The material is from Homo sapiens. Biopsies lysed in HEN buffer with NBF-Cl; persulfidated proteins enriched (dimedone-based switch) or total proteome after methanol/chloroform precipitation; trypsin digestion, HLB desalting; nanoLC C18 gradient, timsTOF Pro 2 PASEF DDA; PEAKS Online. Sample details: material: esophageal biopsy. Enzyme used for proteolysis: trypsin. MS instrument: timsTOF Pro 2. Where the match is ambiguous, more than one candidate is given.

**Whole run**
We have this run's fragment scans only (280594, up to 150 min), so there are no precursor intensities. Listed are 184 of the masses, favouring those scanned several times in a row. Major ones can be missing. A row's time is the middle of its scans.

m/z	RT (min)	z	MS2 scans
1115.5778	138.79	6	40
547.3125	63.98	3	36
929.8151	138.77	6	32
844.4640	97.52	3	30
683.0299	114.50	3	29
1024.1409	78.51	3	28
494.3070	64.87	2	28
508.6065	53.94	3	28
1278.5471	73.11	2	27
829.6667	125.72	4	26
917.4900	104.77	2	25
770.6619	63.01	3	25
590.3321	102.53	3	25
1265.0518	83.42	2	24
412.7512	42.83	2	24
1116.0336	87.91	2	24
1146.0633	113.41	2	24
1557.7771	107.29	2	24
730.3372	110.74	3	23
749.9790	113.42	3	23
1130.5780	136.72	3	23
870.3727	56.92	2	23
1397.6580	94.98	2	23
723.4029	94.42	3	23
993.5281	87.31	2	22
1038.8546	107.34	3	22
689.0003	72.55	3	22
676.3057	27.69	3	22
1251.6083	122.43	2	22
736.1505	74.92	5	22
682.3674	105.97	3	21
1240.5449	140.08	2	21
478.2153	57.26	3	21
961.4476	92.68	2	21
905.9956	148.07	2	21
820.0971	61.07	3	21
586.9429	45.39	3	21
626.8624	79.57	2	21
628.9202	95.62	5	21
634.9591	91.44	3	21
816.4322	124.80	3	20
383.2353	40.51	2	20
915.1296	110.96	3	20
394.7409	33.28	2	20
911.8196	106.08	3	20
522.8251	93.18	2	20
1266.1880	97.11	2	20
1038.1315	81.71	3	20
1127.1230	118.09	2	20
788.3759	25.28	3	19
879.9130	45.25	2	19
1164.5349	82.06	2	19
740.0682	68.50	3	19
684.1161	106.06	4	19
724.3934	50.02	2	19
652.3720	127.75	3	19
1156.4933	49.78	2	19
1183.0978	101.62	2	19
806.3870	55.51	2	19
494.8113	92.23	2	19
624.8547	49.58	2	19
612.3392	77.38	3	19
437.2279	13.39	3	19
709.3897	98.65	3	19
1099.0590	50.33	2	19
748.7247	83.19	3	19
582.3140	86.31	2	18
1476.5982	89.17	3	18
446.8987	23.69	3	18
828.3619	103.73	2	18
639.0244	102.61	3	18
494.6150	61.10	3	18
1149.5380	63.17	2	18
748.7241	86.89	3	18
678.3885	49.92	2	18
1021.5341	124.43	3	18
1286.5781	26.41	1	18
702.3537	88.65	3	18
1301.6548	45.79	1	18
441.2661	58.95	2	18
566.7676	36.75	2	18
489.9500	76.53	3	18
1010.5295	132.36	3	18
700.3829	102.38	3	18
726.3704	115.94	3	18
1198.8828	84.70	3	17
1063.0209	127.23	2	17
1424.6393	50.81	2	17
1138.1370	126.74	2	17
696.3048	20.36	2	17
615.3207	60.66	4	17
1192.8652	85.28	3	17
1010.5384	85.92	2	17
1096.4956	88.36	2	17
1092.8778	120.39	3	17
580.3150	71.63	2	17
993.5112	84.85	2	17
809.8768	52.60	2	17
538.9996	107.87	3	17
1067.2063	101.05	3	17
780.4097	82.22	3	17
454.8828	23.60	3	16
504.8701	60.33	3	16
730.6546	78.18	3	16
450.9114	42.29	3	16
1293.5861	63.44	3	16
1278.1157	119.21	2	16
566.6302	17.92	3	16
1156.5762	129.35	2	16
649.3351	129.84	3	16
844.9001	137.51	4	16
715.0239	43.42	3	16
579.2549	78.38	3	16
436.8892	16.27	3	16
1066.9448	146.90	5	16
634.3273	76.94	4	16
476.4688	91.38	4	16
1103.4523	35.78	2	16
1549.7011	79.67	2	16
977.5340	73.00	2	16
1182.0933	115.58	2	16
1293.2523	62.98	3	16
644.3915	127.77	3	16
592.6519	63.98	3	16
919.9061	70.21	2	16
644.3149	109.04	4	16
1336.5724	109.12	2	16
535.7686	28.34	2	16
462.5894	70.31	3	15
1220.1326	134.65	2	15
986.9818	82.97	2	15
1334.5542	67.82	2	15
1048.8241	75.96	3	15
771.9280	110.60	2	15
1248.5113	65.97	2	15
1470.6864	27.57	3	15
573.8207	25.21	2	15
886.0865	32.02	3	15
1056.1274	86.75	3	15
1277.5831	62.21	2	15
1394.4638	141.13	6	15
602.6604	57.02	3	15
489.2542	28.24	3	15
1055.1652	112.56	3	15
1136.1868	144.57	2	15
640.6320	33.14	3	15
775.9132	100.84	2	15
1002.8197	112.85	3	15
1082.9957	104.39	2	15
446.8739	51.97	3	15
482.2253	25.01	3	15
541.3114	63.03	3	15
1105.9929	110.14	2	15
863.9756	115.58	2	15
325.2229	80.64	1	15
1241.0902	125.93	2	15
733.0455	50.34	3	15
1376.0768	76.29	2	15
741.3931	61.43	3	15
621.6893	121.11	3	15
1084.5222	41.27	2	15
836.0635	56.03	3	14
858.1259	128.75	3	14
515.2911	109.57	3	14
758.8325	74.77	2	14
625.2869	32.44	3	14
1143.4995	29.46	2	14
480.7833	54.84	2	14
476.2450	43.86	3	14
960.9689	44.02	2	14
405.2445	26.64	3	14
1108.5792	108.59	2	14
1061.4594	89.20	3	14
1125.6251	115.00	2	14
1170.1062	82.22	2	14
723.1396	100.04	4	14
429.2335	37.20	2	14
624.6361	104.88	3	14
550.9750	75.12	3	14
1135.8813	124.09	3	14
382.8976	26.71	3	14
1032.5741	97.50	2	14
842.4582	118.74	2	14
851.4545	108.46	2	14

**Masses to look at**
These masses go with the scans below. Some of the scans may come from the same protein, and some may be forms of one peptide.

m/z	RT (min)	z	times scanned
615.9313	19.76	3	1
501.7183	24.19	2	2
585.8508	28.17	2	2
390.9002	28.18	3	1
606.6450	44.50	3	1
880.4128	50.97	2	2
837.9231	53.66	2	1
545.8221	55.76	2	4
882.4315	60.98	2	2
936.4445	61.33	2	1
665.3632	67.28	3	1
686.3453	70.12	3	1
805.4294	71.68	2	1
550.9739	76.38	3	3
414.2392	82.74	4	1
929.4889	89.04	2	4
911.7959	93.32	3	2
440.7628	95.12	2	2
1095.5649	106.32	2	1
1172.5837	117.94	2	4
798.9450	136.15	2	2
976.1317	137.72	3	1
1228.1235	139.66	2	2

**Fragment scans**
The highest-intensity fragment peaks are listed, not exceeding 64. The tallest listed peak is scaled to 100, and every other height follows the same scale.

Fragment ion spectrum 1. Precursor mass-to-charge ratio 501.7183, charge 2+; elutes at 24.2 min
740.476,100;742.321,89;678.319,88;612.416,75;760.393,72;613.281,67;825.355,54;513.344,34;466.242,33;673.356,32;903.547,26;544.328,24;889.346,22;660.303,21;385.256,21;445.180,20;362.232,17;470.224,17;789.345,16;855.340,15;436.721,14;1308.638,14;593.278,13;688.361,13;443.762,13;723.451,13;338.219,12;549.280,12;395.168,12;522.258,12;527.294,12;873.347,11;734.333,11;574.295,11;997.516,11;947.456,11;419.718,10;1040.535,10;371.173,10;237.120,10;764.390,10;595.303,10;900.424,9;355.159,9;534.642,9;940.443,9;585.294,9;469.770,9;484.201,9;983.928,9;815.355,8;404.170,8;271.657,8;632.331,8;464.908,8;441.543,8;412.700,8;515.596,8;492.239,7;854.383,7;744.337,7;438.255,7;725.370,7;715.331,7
Peak identities: y4 466.242, y5 +M[Oxidation] 613.281, y6 +E 742.321, y7 +M[Oxidation] 889.346, y7²⁺ 445.180, y5-CH4SO 549.280, y6-CH4SO 678.319, y7-CH4SO 825.355
Best candidate: LM[Oxidation]EM[Oxidation]GFSR
Conf.: confident, 99%
From: Ubiquitin-associated domain-containing protein 2 (UBAC2, Q8NBM4) (or a close relative)

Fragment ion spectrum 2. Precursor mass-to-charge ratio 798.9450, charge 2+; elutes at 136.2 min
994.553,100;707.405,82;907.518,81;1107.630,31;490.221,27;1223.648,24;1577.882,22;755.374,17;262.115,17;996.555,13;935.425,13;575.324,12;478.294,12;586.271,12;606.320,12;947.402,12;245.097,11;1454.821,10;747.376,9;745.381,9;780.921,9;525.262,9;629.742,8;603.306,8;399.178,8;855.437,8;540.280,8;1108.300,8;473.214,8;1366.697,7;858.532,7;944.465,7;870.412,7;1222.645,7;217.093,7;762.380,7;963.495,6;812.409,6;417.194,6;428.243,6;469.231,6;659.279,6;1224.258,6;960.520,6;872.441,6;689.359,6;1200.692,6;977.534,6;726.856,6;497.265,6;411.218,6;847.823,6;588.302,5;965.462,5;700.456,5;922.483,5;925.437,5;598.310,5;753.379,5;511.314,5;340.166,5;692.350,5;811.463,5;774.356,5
Peak identities: y4 478.294, y6 +TQ 707.405, y8 +TV 907.518, y9 +S 994.553, y10 +L 1107.630, y11 +D 1222.645, b2 +FN 262.115, b4 +LD 490.221, b5 +L 603.306, y9-NH3 977.534, b5-NH3 586.271, b7-NH3 774.356, b8-H2O 872.441, DLST internal 417.194
Best candidate: FNLDLSTVTQAFLK
Conf.: fairly confident, 90%
From: Telomeric repeat-binding factor 2-interacting protein 1 (TERF2IP, Q9NYB0)

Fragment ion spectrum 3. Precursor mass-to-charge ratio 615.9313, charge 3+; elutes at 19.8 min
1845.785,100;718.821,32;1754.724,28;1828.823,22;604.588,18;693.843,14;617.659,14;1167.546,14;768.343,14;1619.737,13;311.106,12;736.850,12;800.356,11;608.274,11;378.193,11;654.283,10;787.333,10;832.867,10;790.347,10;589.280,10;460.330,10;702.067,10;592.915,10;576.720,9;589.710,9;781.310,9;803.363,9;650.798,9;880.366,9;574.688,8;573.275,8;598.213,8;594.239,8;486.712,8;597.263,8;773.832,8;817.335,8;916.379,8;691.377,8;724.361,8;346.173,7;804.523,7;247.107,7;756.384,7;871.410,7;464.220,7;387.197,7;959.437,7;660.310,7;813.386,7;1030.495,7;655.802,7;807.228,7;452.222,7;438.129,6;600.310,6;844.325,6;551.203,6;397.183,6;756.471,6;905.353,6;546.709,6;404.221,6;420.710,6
Peak identities: y4 464.220, y6²⁺ +YK 378.193, y10²⁺ 597.263, y11²⁺ +N 654.283, y12²⁺ +E 718.821, y13²⁺ +V 768.343, b2 +YM[Oxidation] 311.106, y6-CH4SO 691.377, y14-H2O²⁺ 832.867, b2-CH4SO 247.107, b3-CH4SO 346.173
Best candidate: YM[Oxidation]VENHGEDYKAM[Oxidation]AR
Conf.: fairly confident, 90%
From: Nucleolar protein 16 (NOP16, Q9Y3C1)

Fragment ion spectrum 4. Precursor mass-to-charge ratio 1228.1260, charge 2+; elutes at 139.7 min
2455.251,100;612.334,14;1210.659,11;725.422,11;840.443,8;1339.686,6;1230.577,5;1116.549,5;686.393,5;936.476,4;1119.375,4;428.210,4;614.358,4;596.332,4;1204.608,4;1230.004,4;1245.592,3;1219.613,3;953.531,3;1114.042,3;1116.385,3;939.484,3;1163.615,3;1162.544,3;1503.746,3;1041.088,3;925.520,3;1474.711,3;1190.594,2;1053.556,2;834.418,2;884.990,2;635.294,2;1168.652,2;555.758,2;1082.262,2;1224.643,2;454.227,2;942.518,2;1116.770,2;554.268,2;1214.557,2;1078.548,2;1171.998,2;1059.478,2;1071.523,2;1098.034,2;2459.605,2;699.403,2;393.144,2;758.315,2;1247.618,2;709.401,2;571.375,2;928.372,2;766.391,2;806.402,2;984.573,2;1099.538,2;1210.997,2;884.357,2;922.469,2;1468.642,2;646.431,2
Peak identities: y5 571.375, y6 +D 686.393, y9 +QAV 984.573, y11 +PE 1210.659, y12 +E 1339.686, y16²⁺ 922.469, b4 428.210, b6 +LA 612.334, b7 +L 725.422, b8 +D 840.443, b9 +L 953.531, b10 +M[Dioxidation] 1116.549, b11 +E 1245.592, b10-NH3 1099.538, prec-NH3²⁺ 1219.613, prec 2455.251
Best candidate: NLEALALDLM[Dioxidation]EPEQAVDLTLPK
Conf.: tentative, 40%
From: X-ray repair cross-complementing protein 6 (XRCC6, P12956), if the peptide is right

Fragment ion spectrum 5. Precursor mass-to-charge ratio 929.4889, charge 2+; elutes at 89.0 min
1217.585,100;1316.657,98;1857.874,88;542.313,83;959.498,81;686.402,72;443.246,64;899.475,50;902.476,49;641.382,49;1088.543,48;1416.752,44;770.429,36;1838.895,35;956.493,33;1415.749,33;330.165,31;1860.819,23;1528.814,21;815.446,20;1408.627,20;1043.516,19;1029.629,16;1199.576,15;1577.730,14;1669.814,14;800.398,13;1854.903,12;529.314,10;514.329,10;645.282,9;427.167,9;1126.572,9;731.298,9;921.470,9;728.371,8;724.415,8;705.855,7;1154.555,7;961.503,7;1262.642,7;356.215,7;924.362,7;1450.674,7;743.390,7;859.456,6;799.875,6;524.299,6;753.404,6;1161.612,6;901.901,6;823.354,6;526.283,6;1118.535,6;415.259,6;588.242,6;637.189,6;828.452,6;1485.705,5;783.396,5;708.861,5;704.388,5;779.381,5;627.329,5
Peak identities: y6 686.402, y7 +E 815.446, y8 +S 902.476, y9 +G 959.498, y10 +E 1088.543, y11 +E 1217.585, y12 +V 1316.657, y13 +V 1415.749, y14 +I 1528.814, b3 +SEL 330.165, b4 +I 443.246, b5 +V 542.313, b6 +V 641.382, b7 +E 770.429, b8 +E 899.475, b9 +G 956.493, b10 +S 1043.516, b14 1485.705, y11-H2O 1199.576, b5-H2O 524.299, b11-H2O 1154.555, ELI internal 356.215, y13+i 1416.752
Best candidate: SELIVVEEGSEPSELIK
Conf.: confident, 99%
From: Scinderin (SCIN, Q9Y6U3)

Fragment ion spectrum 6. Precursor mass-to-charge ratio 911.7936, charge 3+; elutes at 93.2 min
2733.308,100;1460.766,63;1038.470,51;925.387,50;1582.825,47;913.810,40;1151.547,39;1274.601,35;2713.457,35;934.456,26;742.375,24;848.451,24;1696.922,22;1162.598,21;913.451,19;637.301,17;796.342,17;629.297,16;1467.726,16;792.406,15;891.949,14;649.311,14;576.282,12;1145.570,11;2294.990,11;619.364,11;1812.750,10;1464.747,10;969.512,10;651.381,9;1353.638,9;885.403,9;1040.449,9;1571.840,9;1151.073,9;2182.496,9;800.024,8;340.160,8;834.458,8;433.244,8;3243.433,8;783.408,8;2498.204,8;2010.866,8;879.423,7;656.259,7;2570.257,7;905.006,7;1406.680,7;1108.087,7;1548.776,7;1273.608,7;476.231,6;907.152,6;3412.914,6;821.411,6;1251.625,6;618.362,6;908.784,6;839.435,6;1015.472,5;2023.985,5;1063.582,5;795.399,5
Peak identities: y5 433.244, y7 +ES 649.311, y8 +M[Oxidation] 796.342, y9 +E 925.387, y10 +L 1038.470, y11 +I 1151.547, y11²⁺ 576.282, y14 +PLV 1460.766, b5 618.362, b8 +DSN 934.456, b10 +PN 1145.570, b11 +Q 1273.608, b11²⁺ 637.301, b13²⁺ +PL 742.375, b14 +V 1582.825, b15²⁺ +I 848.451, b16²⁺ +L 905.006, b17²⁺ +E 969.512, b20²⁺ +M[Oxidation]ES 1151.073, y17-NH3²⁺ 891.949, b12-NH3 1353.638, b14-NH3²⁺ 783.408, b15-H2O²⁺ 839.435, b23-H2O 2498.204, b24-NH3 2570.257, PNQ internal 340.160
Best candidate: TKQFIDSNPNQPLVILEM[Oxidation]ESGASAK
Conf.: fairly confident, 90%
From: Alanine--tRNA ligase, cytoplasmic (AARS1, P49588)

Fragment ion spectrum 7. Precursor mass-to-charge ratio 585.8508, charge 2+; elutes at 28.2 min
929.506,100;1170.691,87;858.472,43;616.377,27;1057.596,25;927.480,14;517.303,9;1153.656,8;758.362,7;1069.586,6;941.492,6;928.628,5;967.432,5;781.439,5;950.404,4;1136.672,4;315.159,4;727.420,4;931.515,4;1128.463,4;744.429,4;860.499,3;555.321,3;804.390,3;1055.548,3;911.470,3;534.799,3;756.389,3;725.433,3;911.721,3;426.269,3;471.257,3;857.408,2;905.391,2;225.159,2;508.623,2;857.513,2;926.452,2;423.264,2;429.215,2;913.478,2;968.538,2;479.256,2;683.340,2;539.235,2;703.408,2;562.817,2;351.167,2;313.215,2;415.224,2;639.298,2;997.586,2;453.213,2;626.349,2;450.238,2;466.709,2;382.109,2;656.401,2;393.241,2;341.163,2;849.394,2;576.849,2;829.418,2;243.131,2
Peak identities: y5 517.303, y6 +V 616.377, y7 +Q 744.429, y8 +N 858.472, y9 +A 929.506, y10 +K 1057.596, b3 +LKA 313.215, b5 +NQ 555.321, b7 +VA 725.433, b2-NH3 225.159, prec-H2O²⁺ 576.849, prec 1170.691
Best candidate: LKANQVATGIR
Conf.: confident, 99%
From: Scinderin (SCIN, Q9Y6U3)

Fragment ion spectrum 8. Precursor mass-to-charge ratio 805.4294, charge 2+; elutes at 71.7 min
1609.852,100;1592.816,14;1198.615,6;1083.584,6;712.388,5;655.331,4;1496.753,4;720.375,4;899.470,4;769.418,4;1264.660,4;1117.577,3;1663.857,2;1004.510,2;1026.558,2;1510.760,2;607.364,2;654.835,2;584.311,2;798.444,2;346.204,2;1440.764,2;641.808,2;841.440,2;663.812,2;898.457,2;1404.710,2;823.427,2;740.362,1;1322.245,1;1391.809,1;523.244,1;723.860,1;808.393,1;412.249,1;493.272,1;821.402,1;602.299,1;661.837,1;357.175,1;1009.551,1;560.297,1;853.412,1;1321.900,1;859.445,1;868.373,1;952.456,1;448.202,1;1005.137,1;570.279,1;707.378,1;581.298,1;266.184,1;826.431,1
Peak identities: y3 +QAK 346.204, y4 +F 493.272, y6 +YL 769.418, y7 +E 898.457, y8 +K 1026.558, y9 +G 1083.584, y10 +D 1198.615, y12²⁺ +LQ 720.375, y13 +G 1496.753, b4 412.249, b6 +DG 584.311, b7 +K 712.388, b8 +E 841.440, b9 +Y 1004.510, b10 +L 1117.577, b11 +F 1264.660, y8-NH3 1009.551, y11-H2O²⁺ 654.835, y11-NH3²⁺ 655.331, y13-NH3²⁺ 740.362, b3-H2O 266.184, b8-H2O 823.427, b13-NH3²⁺ 723.860, prec 1609.852, LQD internal 357.175
Best candidate: LGLQDGKEYLFQAK
Conf.: confident, 99%
From: Spectrin beta chain, non-erythrocytic 2 (SPTBN2, O15020)

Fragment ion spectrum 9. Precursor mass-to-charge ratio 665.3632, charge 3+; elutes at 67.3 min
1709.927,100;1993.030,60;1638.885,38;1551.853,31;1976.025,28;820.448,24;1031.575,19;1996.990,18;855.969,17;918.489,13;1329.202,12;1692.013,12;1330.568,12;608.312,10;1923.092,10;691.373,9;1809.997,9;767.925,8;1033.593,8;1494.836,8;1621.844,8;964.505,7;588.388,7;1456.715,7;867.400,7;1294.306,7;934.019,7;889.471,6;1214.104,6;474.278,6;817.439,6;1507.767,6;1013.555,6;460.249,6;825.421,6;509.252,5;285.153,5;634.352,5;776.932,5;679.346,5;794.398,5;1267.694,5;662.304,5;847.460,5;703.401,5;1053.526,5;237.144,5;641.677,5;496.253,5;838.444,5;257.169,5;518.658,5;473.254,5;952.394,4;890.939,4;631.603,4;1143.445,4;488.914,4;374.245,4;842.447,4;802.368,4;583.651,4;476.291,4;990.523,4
Peak identities: y3 +AKR 374.245, y5 +LT 588.388, y6 +D 703.401, y7 +N 817.439, y8 +T 918.489, y9 +L 1031.575, y11 +HV 1267.694, y11²⁺ 634.352, y12²⁺ +N 691.373, y13 +L 1494.836, y14 +G 1551.853, y15 +S 1638.885, y16 +A 1709.927, y19³⁺ +GGV 641.677, b4 285.153, y9-H2O 1013.555, y14-NH3²⁺ 767.925, y15-NH3 1621.844, b11-H2O²⁺ 473.254
Best candidate: AGGVASGLNHVLTNDLTAKR
Conf.: confident, 99%
From: Scinderin (SCIN, Q9Y6U3)

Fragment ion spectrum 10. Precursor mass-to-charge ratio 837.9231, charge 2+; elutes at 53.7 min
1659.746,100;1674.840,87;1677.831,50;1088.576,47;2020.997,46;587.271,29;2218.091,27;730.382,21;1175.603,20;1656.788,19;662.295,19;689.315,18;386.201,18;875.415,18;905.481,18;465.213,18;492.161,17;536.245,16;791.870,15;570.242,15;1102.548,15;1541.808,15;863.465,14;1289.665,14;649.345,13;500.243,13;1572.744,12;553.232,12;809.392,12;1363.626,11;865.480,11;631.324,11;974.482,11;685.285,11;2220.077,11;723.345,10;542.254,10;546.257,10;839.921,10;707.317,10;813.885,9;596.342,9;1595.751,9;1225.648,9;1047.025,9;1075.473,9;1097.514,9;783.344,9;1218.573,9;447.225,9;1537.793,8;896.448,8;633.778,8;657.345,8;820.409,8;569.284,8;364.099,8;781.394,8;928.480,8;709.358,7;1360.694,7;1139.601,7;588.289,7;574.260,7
Peak identities: y4 465.213, y5 +A 536.245, y6 +L 649.345, y8 +TL 863.465, y10 +PQ 1088.576, y11 +S 1175.603, y12 +N 1289.665, y13 +A 1360.694, y14²⁺ +V 730.382, b4 386.201, b5 +N 500.243, b6 +S 587.271, b11 1139.601, y9-NH3 974.482, y12-CH4SO 1225.648, b6-NH3 570.242, prec 1674.840
Best candidate: NTVANSPQTLLAGM[Oxidation]NK
Conf.: confident, 99%
From: ATP-binding cassette sub-family E member 1 (ABCE1, P61221)

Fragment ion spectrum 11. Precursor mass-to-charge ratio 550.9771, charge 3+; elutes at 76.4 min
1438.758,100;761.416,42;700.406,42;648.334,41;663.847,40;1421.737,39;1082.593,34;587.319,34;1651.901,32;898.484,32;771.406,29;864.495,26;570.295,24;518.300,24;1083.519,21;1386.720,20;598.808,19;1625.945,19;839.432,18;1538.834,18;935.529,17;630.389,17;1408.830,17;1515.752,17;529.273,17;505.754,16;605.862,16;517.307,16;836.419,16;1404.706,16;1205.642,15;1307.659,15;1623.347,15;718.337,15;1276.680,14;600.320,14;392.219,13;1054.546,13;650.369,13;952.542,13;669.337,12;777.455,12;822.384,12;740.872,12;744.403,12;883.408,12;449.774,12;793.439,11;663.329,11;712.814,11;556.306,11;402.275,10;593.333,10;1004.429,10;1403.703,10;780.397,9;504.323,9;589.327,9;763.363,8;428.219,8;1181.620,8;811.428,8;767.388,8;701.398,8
Peak identities: y3 +KVR 402.275, y4 +D 517.307, y5 +I 630.389, y6 +F 777.455, y7 +S 864.495, y8 +A 935.529, y9 +F 1082.593, y10²⁺ +K 605.862, y12 +NN 1438.758, y12-NH3 1421.737
Best candidate: VLNNKFASFIDKVR
Conf.: confident, 99%
From: Keratin, type II cytoskeletal 73 (KRT73, Q86Y46) (or a close relative), a common contaminant

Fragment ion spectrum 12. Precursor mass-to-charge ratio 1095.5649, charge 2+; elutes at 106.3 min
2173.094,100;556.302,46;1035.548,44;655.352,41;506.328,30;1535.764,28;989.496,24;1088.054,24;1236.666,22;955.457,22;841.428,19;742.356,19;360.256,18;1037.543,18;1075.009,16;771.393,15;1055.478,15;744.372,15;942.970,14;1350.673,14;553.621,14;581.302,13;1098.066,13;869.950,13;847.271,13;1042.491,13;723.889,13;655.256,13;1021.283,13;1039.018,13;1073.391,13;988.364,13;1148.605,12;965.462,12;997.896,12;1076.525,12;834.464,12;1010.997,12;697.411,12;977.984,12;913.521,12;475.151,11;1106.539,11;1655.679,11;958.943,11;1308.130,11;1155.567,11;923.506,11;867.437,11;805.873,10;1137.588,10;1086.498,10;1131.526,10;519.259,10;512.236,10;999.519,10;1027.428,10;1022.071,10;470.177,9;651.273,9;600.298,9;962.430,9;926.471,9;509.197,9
Peak identities: y4 506.328, y7 +NDV 834.464, y9 +NS 1035.548, y10 +L 1148.605, y14 1535.764, y18²⁺ 989.496, y19²⁺ +V 1039.018, b5 556.302, b6 +V 655.352, b8 +DA 841.428, b9 +N 955.457, b10 +S 1042.491, b11 +L 1155.567, b11-H2O 1137.588
Best candidate: IVEVDVDANSLNSNDVFVLK
Conf.: confident, 99%
From: Scinderin (SCIN, Q9Y6U3)

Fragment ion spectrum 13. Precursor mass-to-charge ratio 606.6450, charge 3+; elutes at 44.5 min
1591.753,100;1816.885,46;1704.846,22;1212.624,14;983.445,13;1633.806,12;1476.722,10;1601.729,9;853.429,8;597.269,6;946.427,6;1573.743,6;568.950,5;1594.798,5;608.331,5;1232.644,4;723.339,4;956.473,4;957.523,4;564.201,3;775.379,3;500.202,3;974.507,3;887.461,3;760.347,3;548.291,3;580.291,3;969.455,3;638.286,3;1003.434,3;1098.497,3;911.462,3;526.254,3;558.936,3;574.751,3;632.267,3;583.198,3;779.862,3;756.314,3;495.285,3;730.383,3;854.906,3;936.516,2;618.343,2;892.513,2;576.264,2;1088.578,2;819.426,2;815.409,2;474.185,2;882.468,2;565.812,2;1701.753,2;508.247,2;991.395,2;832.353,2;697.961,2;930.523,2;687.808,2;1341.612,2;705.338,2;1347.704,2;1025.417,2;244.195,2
Peak identities: y7 819.426, y10 +EKR 1232.644, y11 +D 1347.704, y12 +E 1476.722, y13 +D 1591.753, y14 +L 1704.846, y14³⁺ 568.950, y6-NH3 705.338, y8-H2O 957.523, y10-NH3²⁺ 608.331, y13-H2O 1573.743
Best candidate: LLDEDEKRPFVEEAK
Conf.: fairly confident, 90%
From: Transcription factor SOX-15 (SOX15, O60248)

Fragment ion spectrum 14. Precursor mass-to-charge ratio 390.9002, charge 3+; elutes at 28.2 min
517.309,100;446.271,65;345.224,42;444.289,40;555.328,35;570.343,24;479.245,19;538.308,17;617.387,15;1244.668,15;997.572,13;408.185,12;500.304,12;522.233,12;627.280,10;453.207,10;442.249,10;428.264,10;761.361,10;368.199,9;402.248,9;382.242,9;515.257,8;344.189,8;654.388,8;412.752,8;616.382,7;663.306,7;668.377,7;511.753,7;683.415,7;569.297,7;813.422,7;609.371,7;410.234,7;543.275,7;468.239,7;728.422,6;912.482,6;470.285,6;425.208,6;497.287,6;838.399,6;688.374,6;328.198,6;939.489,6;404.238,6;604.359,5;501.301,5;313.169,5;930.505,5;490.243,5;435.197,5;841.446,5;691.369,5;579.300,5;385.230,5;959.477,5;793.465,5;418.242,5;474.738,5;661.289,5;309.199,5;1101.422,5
The same neutral mass as scan 7, in a different charge state and at about the same time. The peaks in common include that scan's b5, y5 and y6.
Peak identities: y3 +GIR 345.224, y4 +T 446.271, y5 +A 517.309, y6 +V 616.382, b5 555.328, b6 +V 654.388, b9²⁺ +ATG 442.249, y3-NH3 328.198, y4-H2O 428.264, y8-NH3 841.446, y9-NH3 912.482, b4-NH3 410.234, b5-NH3 538.308, prec-NH3³⁺ 385.230
Best candidate: LKANQVATGIR
Conf.: confident, 99%
From: Scinderin (SCIN, Q9Y6U3)

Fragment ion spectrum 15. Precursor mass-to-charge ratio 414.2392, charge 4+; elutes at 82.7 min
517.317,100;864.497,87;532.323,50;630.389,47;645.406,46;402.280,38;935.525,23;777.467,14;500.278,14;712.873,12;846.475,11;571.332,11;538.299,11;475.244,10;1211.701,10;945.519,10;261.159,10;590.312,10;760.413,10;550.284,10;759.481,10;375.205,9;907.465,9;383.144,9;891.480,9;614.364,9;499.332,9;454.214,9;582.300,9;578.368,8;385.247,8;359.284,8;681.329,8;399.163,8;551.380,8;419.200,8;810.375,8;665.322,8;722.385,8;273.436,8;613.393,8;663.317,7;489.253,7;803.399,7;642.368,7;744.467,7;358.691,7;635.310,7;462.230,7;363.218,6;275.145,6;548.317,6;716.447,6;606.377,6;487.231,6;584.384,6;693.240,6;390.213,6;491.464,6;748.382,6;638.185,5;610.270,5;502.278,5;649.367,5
Peak identities: y3 +KVR 402.280, y4 +D 517.317, y5 +I 630.389, y6 +F 777.467, y7 +S 864.497, y8 +A 935.525, y4-NH3 500.278, y7-H2O 846.475, b9-H2O²⁺ 502.278, NKF internal 390.213
Best candidate: VLNNKFASFIDKVR isolated at M+3
Conf.: fairly confident, 85%
From: Keratin, type II cytoskeletal 73 (KRT73, Q86Y46) (or a close relative), a common contaminant

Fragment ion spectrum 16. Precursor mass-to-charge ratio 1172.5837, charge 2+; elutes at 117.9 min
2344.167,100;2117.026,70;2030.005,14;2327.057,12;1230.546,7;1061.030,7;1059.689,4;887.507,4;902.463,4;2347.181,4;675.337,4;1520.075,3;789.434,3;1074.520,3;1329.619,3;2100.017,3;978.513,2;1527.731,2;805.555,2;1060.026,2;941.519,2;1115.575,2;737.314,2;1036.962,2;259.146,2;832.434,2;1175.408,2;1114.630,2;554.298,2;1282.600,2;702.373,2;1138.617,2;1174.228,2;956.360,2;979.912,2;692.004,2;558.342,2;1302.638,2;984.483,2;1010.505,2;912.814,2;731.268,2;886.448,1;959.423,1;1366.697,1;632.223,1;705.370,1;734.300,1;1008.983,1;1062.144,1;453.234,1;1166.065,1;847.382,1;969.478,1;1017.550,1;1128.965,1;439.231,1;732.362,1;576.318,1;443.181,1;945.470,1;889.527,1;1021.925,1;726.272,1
Peak identities: y10 1230.546, y11 +V 1329.619, y17²⁺ 1010.505, y18 +P 2117.026, y19²⁺ +I 1115.575, b6 732.362, b8 +VA 902.463, b10 +LV 1114.630, y18-NH3 2100.017, prec 2344.167
Best candidate: NIPPYFVALVPQEEELDDQK
Conf.: fairly confident, 90%
From: X-ray repair cross-complementing protein 6 (XRCC6, P12956)

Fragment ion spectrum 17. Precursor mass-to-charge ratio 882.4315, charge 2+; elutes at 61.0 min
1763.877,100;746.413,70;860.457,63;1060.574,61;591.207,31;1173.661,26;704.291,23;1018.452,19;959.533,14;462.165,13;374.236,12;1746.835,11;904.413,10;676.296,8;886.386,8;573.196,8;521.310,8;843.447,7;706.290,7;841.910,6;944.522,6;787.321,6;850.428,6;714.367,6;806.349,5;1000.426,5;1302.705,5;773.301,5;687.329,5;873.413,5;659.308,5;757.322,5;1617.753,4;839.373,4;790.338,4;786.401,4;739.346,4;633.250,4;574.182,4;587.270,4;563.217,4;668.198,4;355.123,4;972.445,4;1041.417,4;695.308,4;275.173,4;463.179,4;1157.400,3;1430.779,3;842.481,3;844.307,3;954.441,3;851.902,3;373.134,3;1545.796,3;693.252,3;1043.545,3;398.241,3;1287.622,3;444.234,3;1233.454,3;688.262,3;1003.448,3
Peak identities: y2 +QK 275.173, y3 +V 374.236, y4 +F 521.310, y6 +PQ 746.413, y7 +N 860.457, y8 +V 959.533, y9 +T 1060.574, y10 +I 1173.661, y11 +E 1302.705, y12 +Q 1430.779, y13 +D 1545.796, b4 462.165, b5 +E 591.207, b6 +I 704.291, b8 +TV 904.413, b9 +N 1018.452, b14 1617.753, y7-NH3 843.447, y9-NH3 1043.545, b5-H2O 573.196, b5-NH3 574.182, b7-H2O 787.321, b8-H2O 886.386, b9-H2O 1000.426, a5 563.217, a6 676.296, prec-H2O²⁺ 873.413, DQE-H2O internal 355.123, DQE internal 373.134
Best candidate: AM[Oxidation]DQEITVNPQFVQK
Conf.: confident, 99%
From: COP9 signalosome complex subunit 3 (COPS3, Q9UNS2)

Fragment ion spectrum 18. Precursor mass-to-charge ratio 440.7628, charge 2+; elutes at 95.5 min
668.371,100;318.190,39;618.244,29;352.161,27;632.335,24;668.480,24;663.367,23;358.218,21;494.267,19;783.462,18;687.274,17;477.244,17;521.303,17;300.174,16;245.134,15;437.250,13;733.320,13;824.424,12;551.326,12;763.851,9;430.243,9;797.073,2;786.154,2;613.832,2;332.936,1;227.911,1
Peak identities: nothing assigned
Best candidate: none found

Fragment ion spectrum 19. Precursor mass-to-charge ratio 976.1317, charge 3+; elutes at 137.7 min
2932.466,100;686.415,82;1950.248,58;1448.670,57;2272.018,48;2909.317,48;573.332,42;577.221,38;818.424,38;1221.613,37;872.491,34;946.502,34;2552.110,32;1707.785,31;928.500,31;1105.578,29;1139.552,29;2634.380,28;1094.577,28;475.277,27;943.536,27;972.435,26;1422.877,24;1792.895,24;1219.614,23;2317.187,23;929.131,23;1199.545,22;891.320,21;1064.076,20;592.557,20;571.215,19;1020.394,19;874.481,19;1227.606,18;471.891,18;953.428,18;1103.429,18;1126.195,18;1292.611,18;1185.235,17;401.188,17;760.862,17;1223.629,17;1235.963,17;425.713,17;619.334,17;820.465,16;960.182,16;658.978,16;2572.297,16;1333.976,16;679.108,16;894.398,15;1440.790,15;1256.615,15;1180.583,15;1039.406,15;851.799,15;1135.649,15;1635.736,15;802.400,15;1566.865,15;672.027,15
Peak identities: y5 573.332, y6 +L 686.415, y7 +W 872.491, y8 +A 943.536, y10 +M[Oxidation]E 1219.614, y12 +ND 1448.670, y19 2272.018, b8 818.424, b9 +Q 946.502, b11 +FQ 1221.613, b16 1707.785
Best candidate: LAQAASLYQFQADANDM[Oxidation]EAWLVDALR
Conf.: fairly confident, 90%
From: Spectrin beta chain, non-erythrocytic 2 (SPTBN2, O15020)

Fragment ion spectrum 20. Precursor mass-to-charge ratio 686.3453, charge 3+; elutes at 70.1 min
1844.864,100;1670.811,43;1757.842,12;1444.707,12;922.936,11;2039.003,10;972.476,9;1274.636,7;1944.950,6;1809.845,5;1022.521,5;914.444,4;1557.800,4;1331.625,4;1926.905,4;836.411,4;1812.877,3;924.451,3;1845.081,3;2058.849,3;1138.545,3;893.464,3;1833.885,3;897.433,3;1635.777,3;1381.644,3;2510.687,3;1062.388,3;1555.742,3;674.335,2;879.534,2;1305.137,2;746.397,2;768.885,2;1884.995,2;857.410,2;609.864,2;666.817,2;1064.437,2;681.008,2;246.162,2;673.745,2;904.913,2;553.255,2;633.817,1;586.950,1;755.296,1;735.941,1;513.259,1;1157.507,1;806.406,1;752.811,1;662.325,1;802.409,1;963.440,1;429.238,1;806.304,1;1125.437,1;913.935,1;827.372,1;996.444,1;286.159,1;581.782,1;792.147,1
Peak identities: y9 1022.521, y12 +GHD 1331.625, y13 +L 1444.707, y15 +PE 1670.811, y16 +S 1757.842, y17 +S 1844.864, y17²⁺ 922.936, y18²⁺ +V 972.476, y14-H2O 1555.742, y17-H2O²⁺ 913.935, y18-NH3 1926.905, b17-H2O²⁺ 897.433
Best candidate: LVSSPELGHDEFSTQALAR
Conf.: fairly confident, 90%
From: Spectrin beta chain, non-erythrocytic 2 (SPTBN2, O15020)

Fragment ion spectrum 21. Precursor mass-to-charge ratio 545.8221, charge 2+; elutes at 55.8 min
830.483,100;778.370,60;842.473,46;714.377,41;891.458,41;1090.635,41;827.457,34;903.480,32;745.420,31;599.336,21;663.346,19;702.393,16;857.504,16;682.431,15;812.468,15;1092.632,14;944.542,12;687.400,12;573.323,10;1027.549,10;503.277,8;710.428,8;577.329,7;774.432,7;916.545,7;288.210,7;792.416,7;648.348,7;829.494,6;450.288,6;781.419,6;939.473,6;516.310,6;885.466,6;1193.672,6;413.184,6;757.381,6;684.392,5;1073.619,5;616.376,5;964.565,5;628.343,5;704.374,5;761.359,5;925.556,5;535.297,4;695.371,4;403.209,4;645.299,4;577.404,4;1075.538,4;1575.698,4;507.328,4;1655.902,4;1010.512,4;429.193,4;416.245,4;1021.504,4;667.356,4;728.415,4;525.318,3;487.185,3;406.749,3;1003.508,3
Peak identities: y5 577.329, y7 +PR 830.483, b6 710.428, b7 +F 857.504, b8 +S 944.542, y7-H2O 812.468, y7-H2O²⁺ 406.749, y8-H2O 925.556, a6 682.431, prec 1090.635
Best candidate: FLPRPVFSK
Conf.: confident, 98%
From: Glutathione S-transferase Mu 1 (GSTM1, P09488)
Apparently also in the isolation window: AEIDM[Oxidation]LDIR, charge 2, m/z 546.27; its peaks: b4 429.193, y4 516.310, y5 663.346, y6 778.370, y7 891.458

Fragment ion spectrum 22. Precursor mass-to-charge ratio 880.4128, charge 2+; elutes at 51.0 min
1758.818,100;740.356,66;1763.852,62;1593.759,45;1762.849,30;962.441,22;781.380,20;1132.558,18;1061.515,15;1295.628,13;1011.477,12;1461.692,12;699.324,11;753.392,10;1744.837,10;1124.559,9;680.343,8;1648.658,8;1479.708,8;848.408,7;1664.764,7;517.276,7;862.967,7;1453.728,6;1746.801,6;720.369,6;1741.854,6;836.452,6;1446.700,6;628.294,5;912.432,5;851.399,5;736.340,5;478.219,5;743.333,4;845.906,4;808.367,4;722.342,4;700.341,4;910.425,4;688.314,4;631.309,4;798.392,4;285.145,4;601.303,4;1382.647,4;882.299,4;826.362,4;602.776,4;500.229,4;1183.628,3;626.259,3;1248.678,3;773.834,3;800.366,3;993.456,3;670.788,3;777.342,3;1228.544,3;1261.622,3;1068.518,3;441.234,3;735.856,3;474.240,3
Peak identities: y4 478.219, y7 +EQL 848.408, y8 +N 962.441, y9 +V 1061.515, y10 +A 1132.558, y13 +DAQ 1446.700, b5 500.229, b6 +Q 628.294, b7 +A 699.324, b8 +V 798.392, b9 +N 912.432, b8-NH3 781.380
Best candidate: ALEDAQAVNEQLSSER
Conf.: fairly confident, 90%
From: Centrosomal protein of 131 kDa (CEP131, Q9UPN4)

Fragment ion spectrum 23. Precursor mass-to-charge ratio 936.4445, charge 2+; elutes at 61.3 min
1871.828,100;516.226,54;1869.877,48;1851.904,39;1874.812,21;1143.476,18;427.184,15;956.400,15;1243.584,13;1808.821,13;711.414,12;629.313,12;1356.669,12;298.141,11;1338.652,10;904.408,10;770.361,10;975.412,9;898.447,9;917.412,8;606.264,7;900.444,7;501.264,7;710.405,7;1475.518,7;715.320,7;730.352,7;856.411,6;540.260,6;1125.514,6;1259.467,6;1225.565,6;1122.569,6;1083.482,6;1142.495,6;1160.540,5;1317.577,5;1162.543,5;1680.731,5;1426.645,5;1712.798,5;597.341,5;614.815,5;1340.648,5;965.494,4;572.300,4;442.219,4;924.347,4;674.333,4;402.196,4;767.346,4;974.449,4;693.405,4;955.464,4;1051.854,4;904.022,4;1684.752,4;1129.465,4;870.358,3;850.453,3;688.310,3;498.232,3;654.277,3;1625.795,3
Peak identities: y5 516.226, y6 +L 629.313, y7 +T 730.352, y9 +PA 898.447, y10 +G 955.464, b4 402.196, b5 +V 501.264, b6 +A 572.300, b9 +SEE 917.412, b10 +G 974.449, b13 +PAT 1243.584, b14 +L 1356.669, b8-H2O 770.361, b12-NH3 1125.514, b13-H2O 1225.565, b14-H2O 1338.652
Best candidate: TQTAVASEEGPATLPEAEA
Conf.: fairly confident, 90%
From: Spectrin beta chain, non-erythrocytic 2 (SPTBN2, O15020)

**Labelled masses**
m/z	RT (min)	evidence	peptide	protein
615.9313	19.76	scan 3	YM[Oxidation]VENHGEDYKAM[Oxidation]AR	NOP16
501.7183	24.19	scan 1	LM[Oxidation]EM[Oxidation]GFSR	UBAC2 (or a close relative)
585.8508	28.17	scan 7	LKANQVATGIR	SCIN
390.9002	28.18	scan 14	LKANQVATGIR	SCIN
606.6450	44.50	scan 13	LLDEDEKRPFVEEAK	SOX15
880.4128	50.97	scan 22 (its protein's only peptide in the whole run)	ALEDAQAVNEQLSSER	CEP131 (rests on one peptide)
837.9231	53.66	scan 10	NTVANSPQTLLAGM[Oxidation]NK	ABCE1
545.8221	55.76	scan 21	FLPRPVFSK	GSTM1
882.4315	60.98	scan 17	AM[Oxidation]DQEITVNPQFVQK	COPS3
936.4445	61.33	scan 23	TQTAVASEEGPATLPEAEA	SPTBN2
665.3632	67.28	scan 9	AGGVASGLNHVLTNDLTAKR	SCIN
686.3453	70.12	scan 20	LVSSPELGHDEFSTQALAR	SPTBN2
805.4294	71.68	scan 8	LGLQDGKEYLFQAK	SPTBN2
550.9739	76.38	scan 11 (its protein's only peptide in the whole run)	VLNNKFASFIDKVR	KRT73 (or a close relative), a contaminant (rests on one peptide)
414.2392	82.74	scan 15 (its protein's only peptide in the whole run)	VLNNKFASFIDKVR isolated at M+3	KRT73 (or a close relative), a contaminant (rests on one peptide)
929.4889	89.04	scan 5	SELIVVEEGSEPSELIK	SCIN
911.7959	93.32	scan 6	TKQFIDSNPNQPLVILEM[Oxidation]ESGASAK	AARS1
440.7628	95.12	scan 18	unknown	-
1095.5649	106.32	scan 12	IVEVDVDANSLNSNDVFVLK	SCIN
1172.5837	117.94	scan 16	NIPPYFVALVPQEEELDDQK	XRCC6
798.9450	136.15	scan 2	FNLDLSTVTQAFLK	TERF2IP
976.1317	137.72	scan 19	LAQAASLYQFQADANDM[Oxidation]EAWLVDALR	SPTBN2
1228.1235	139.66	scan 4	NLEALALDLM[Dioxidation]EPEQAVDLTLPK (only a guess)	XRCC6, if the peptide is right

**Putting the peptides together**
- Scans 5, 7, 9, 12 and 14: 4 peptides of Scinderin (SCIN, Q9Y6U3). These scans cover residues 119-138, 188-198, 206-222 and 525-544 of its 715 residues.
- Scans 8, 19, 20 and 23: 4 peptides of Spectrin beta chain, non-erythrocytic 2 (SPTBN2, O15020). These scans cover residues 743-787, 1084-1102 and 2298-2311 of its 2390 residues.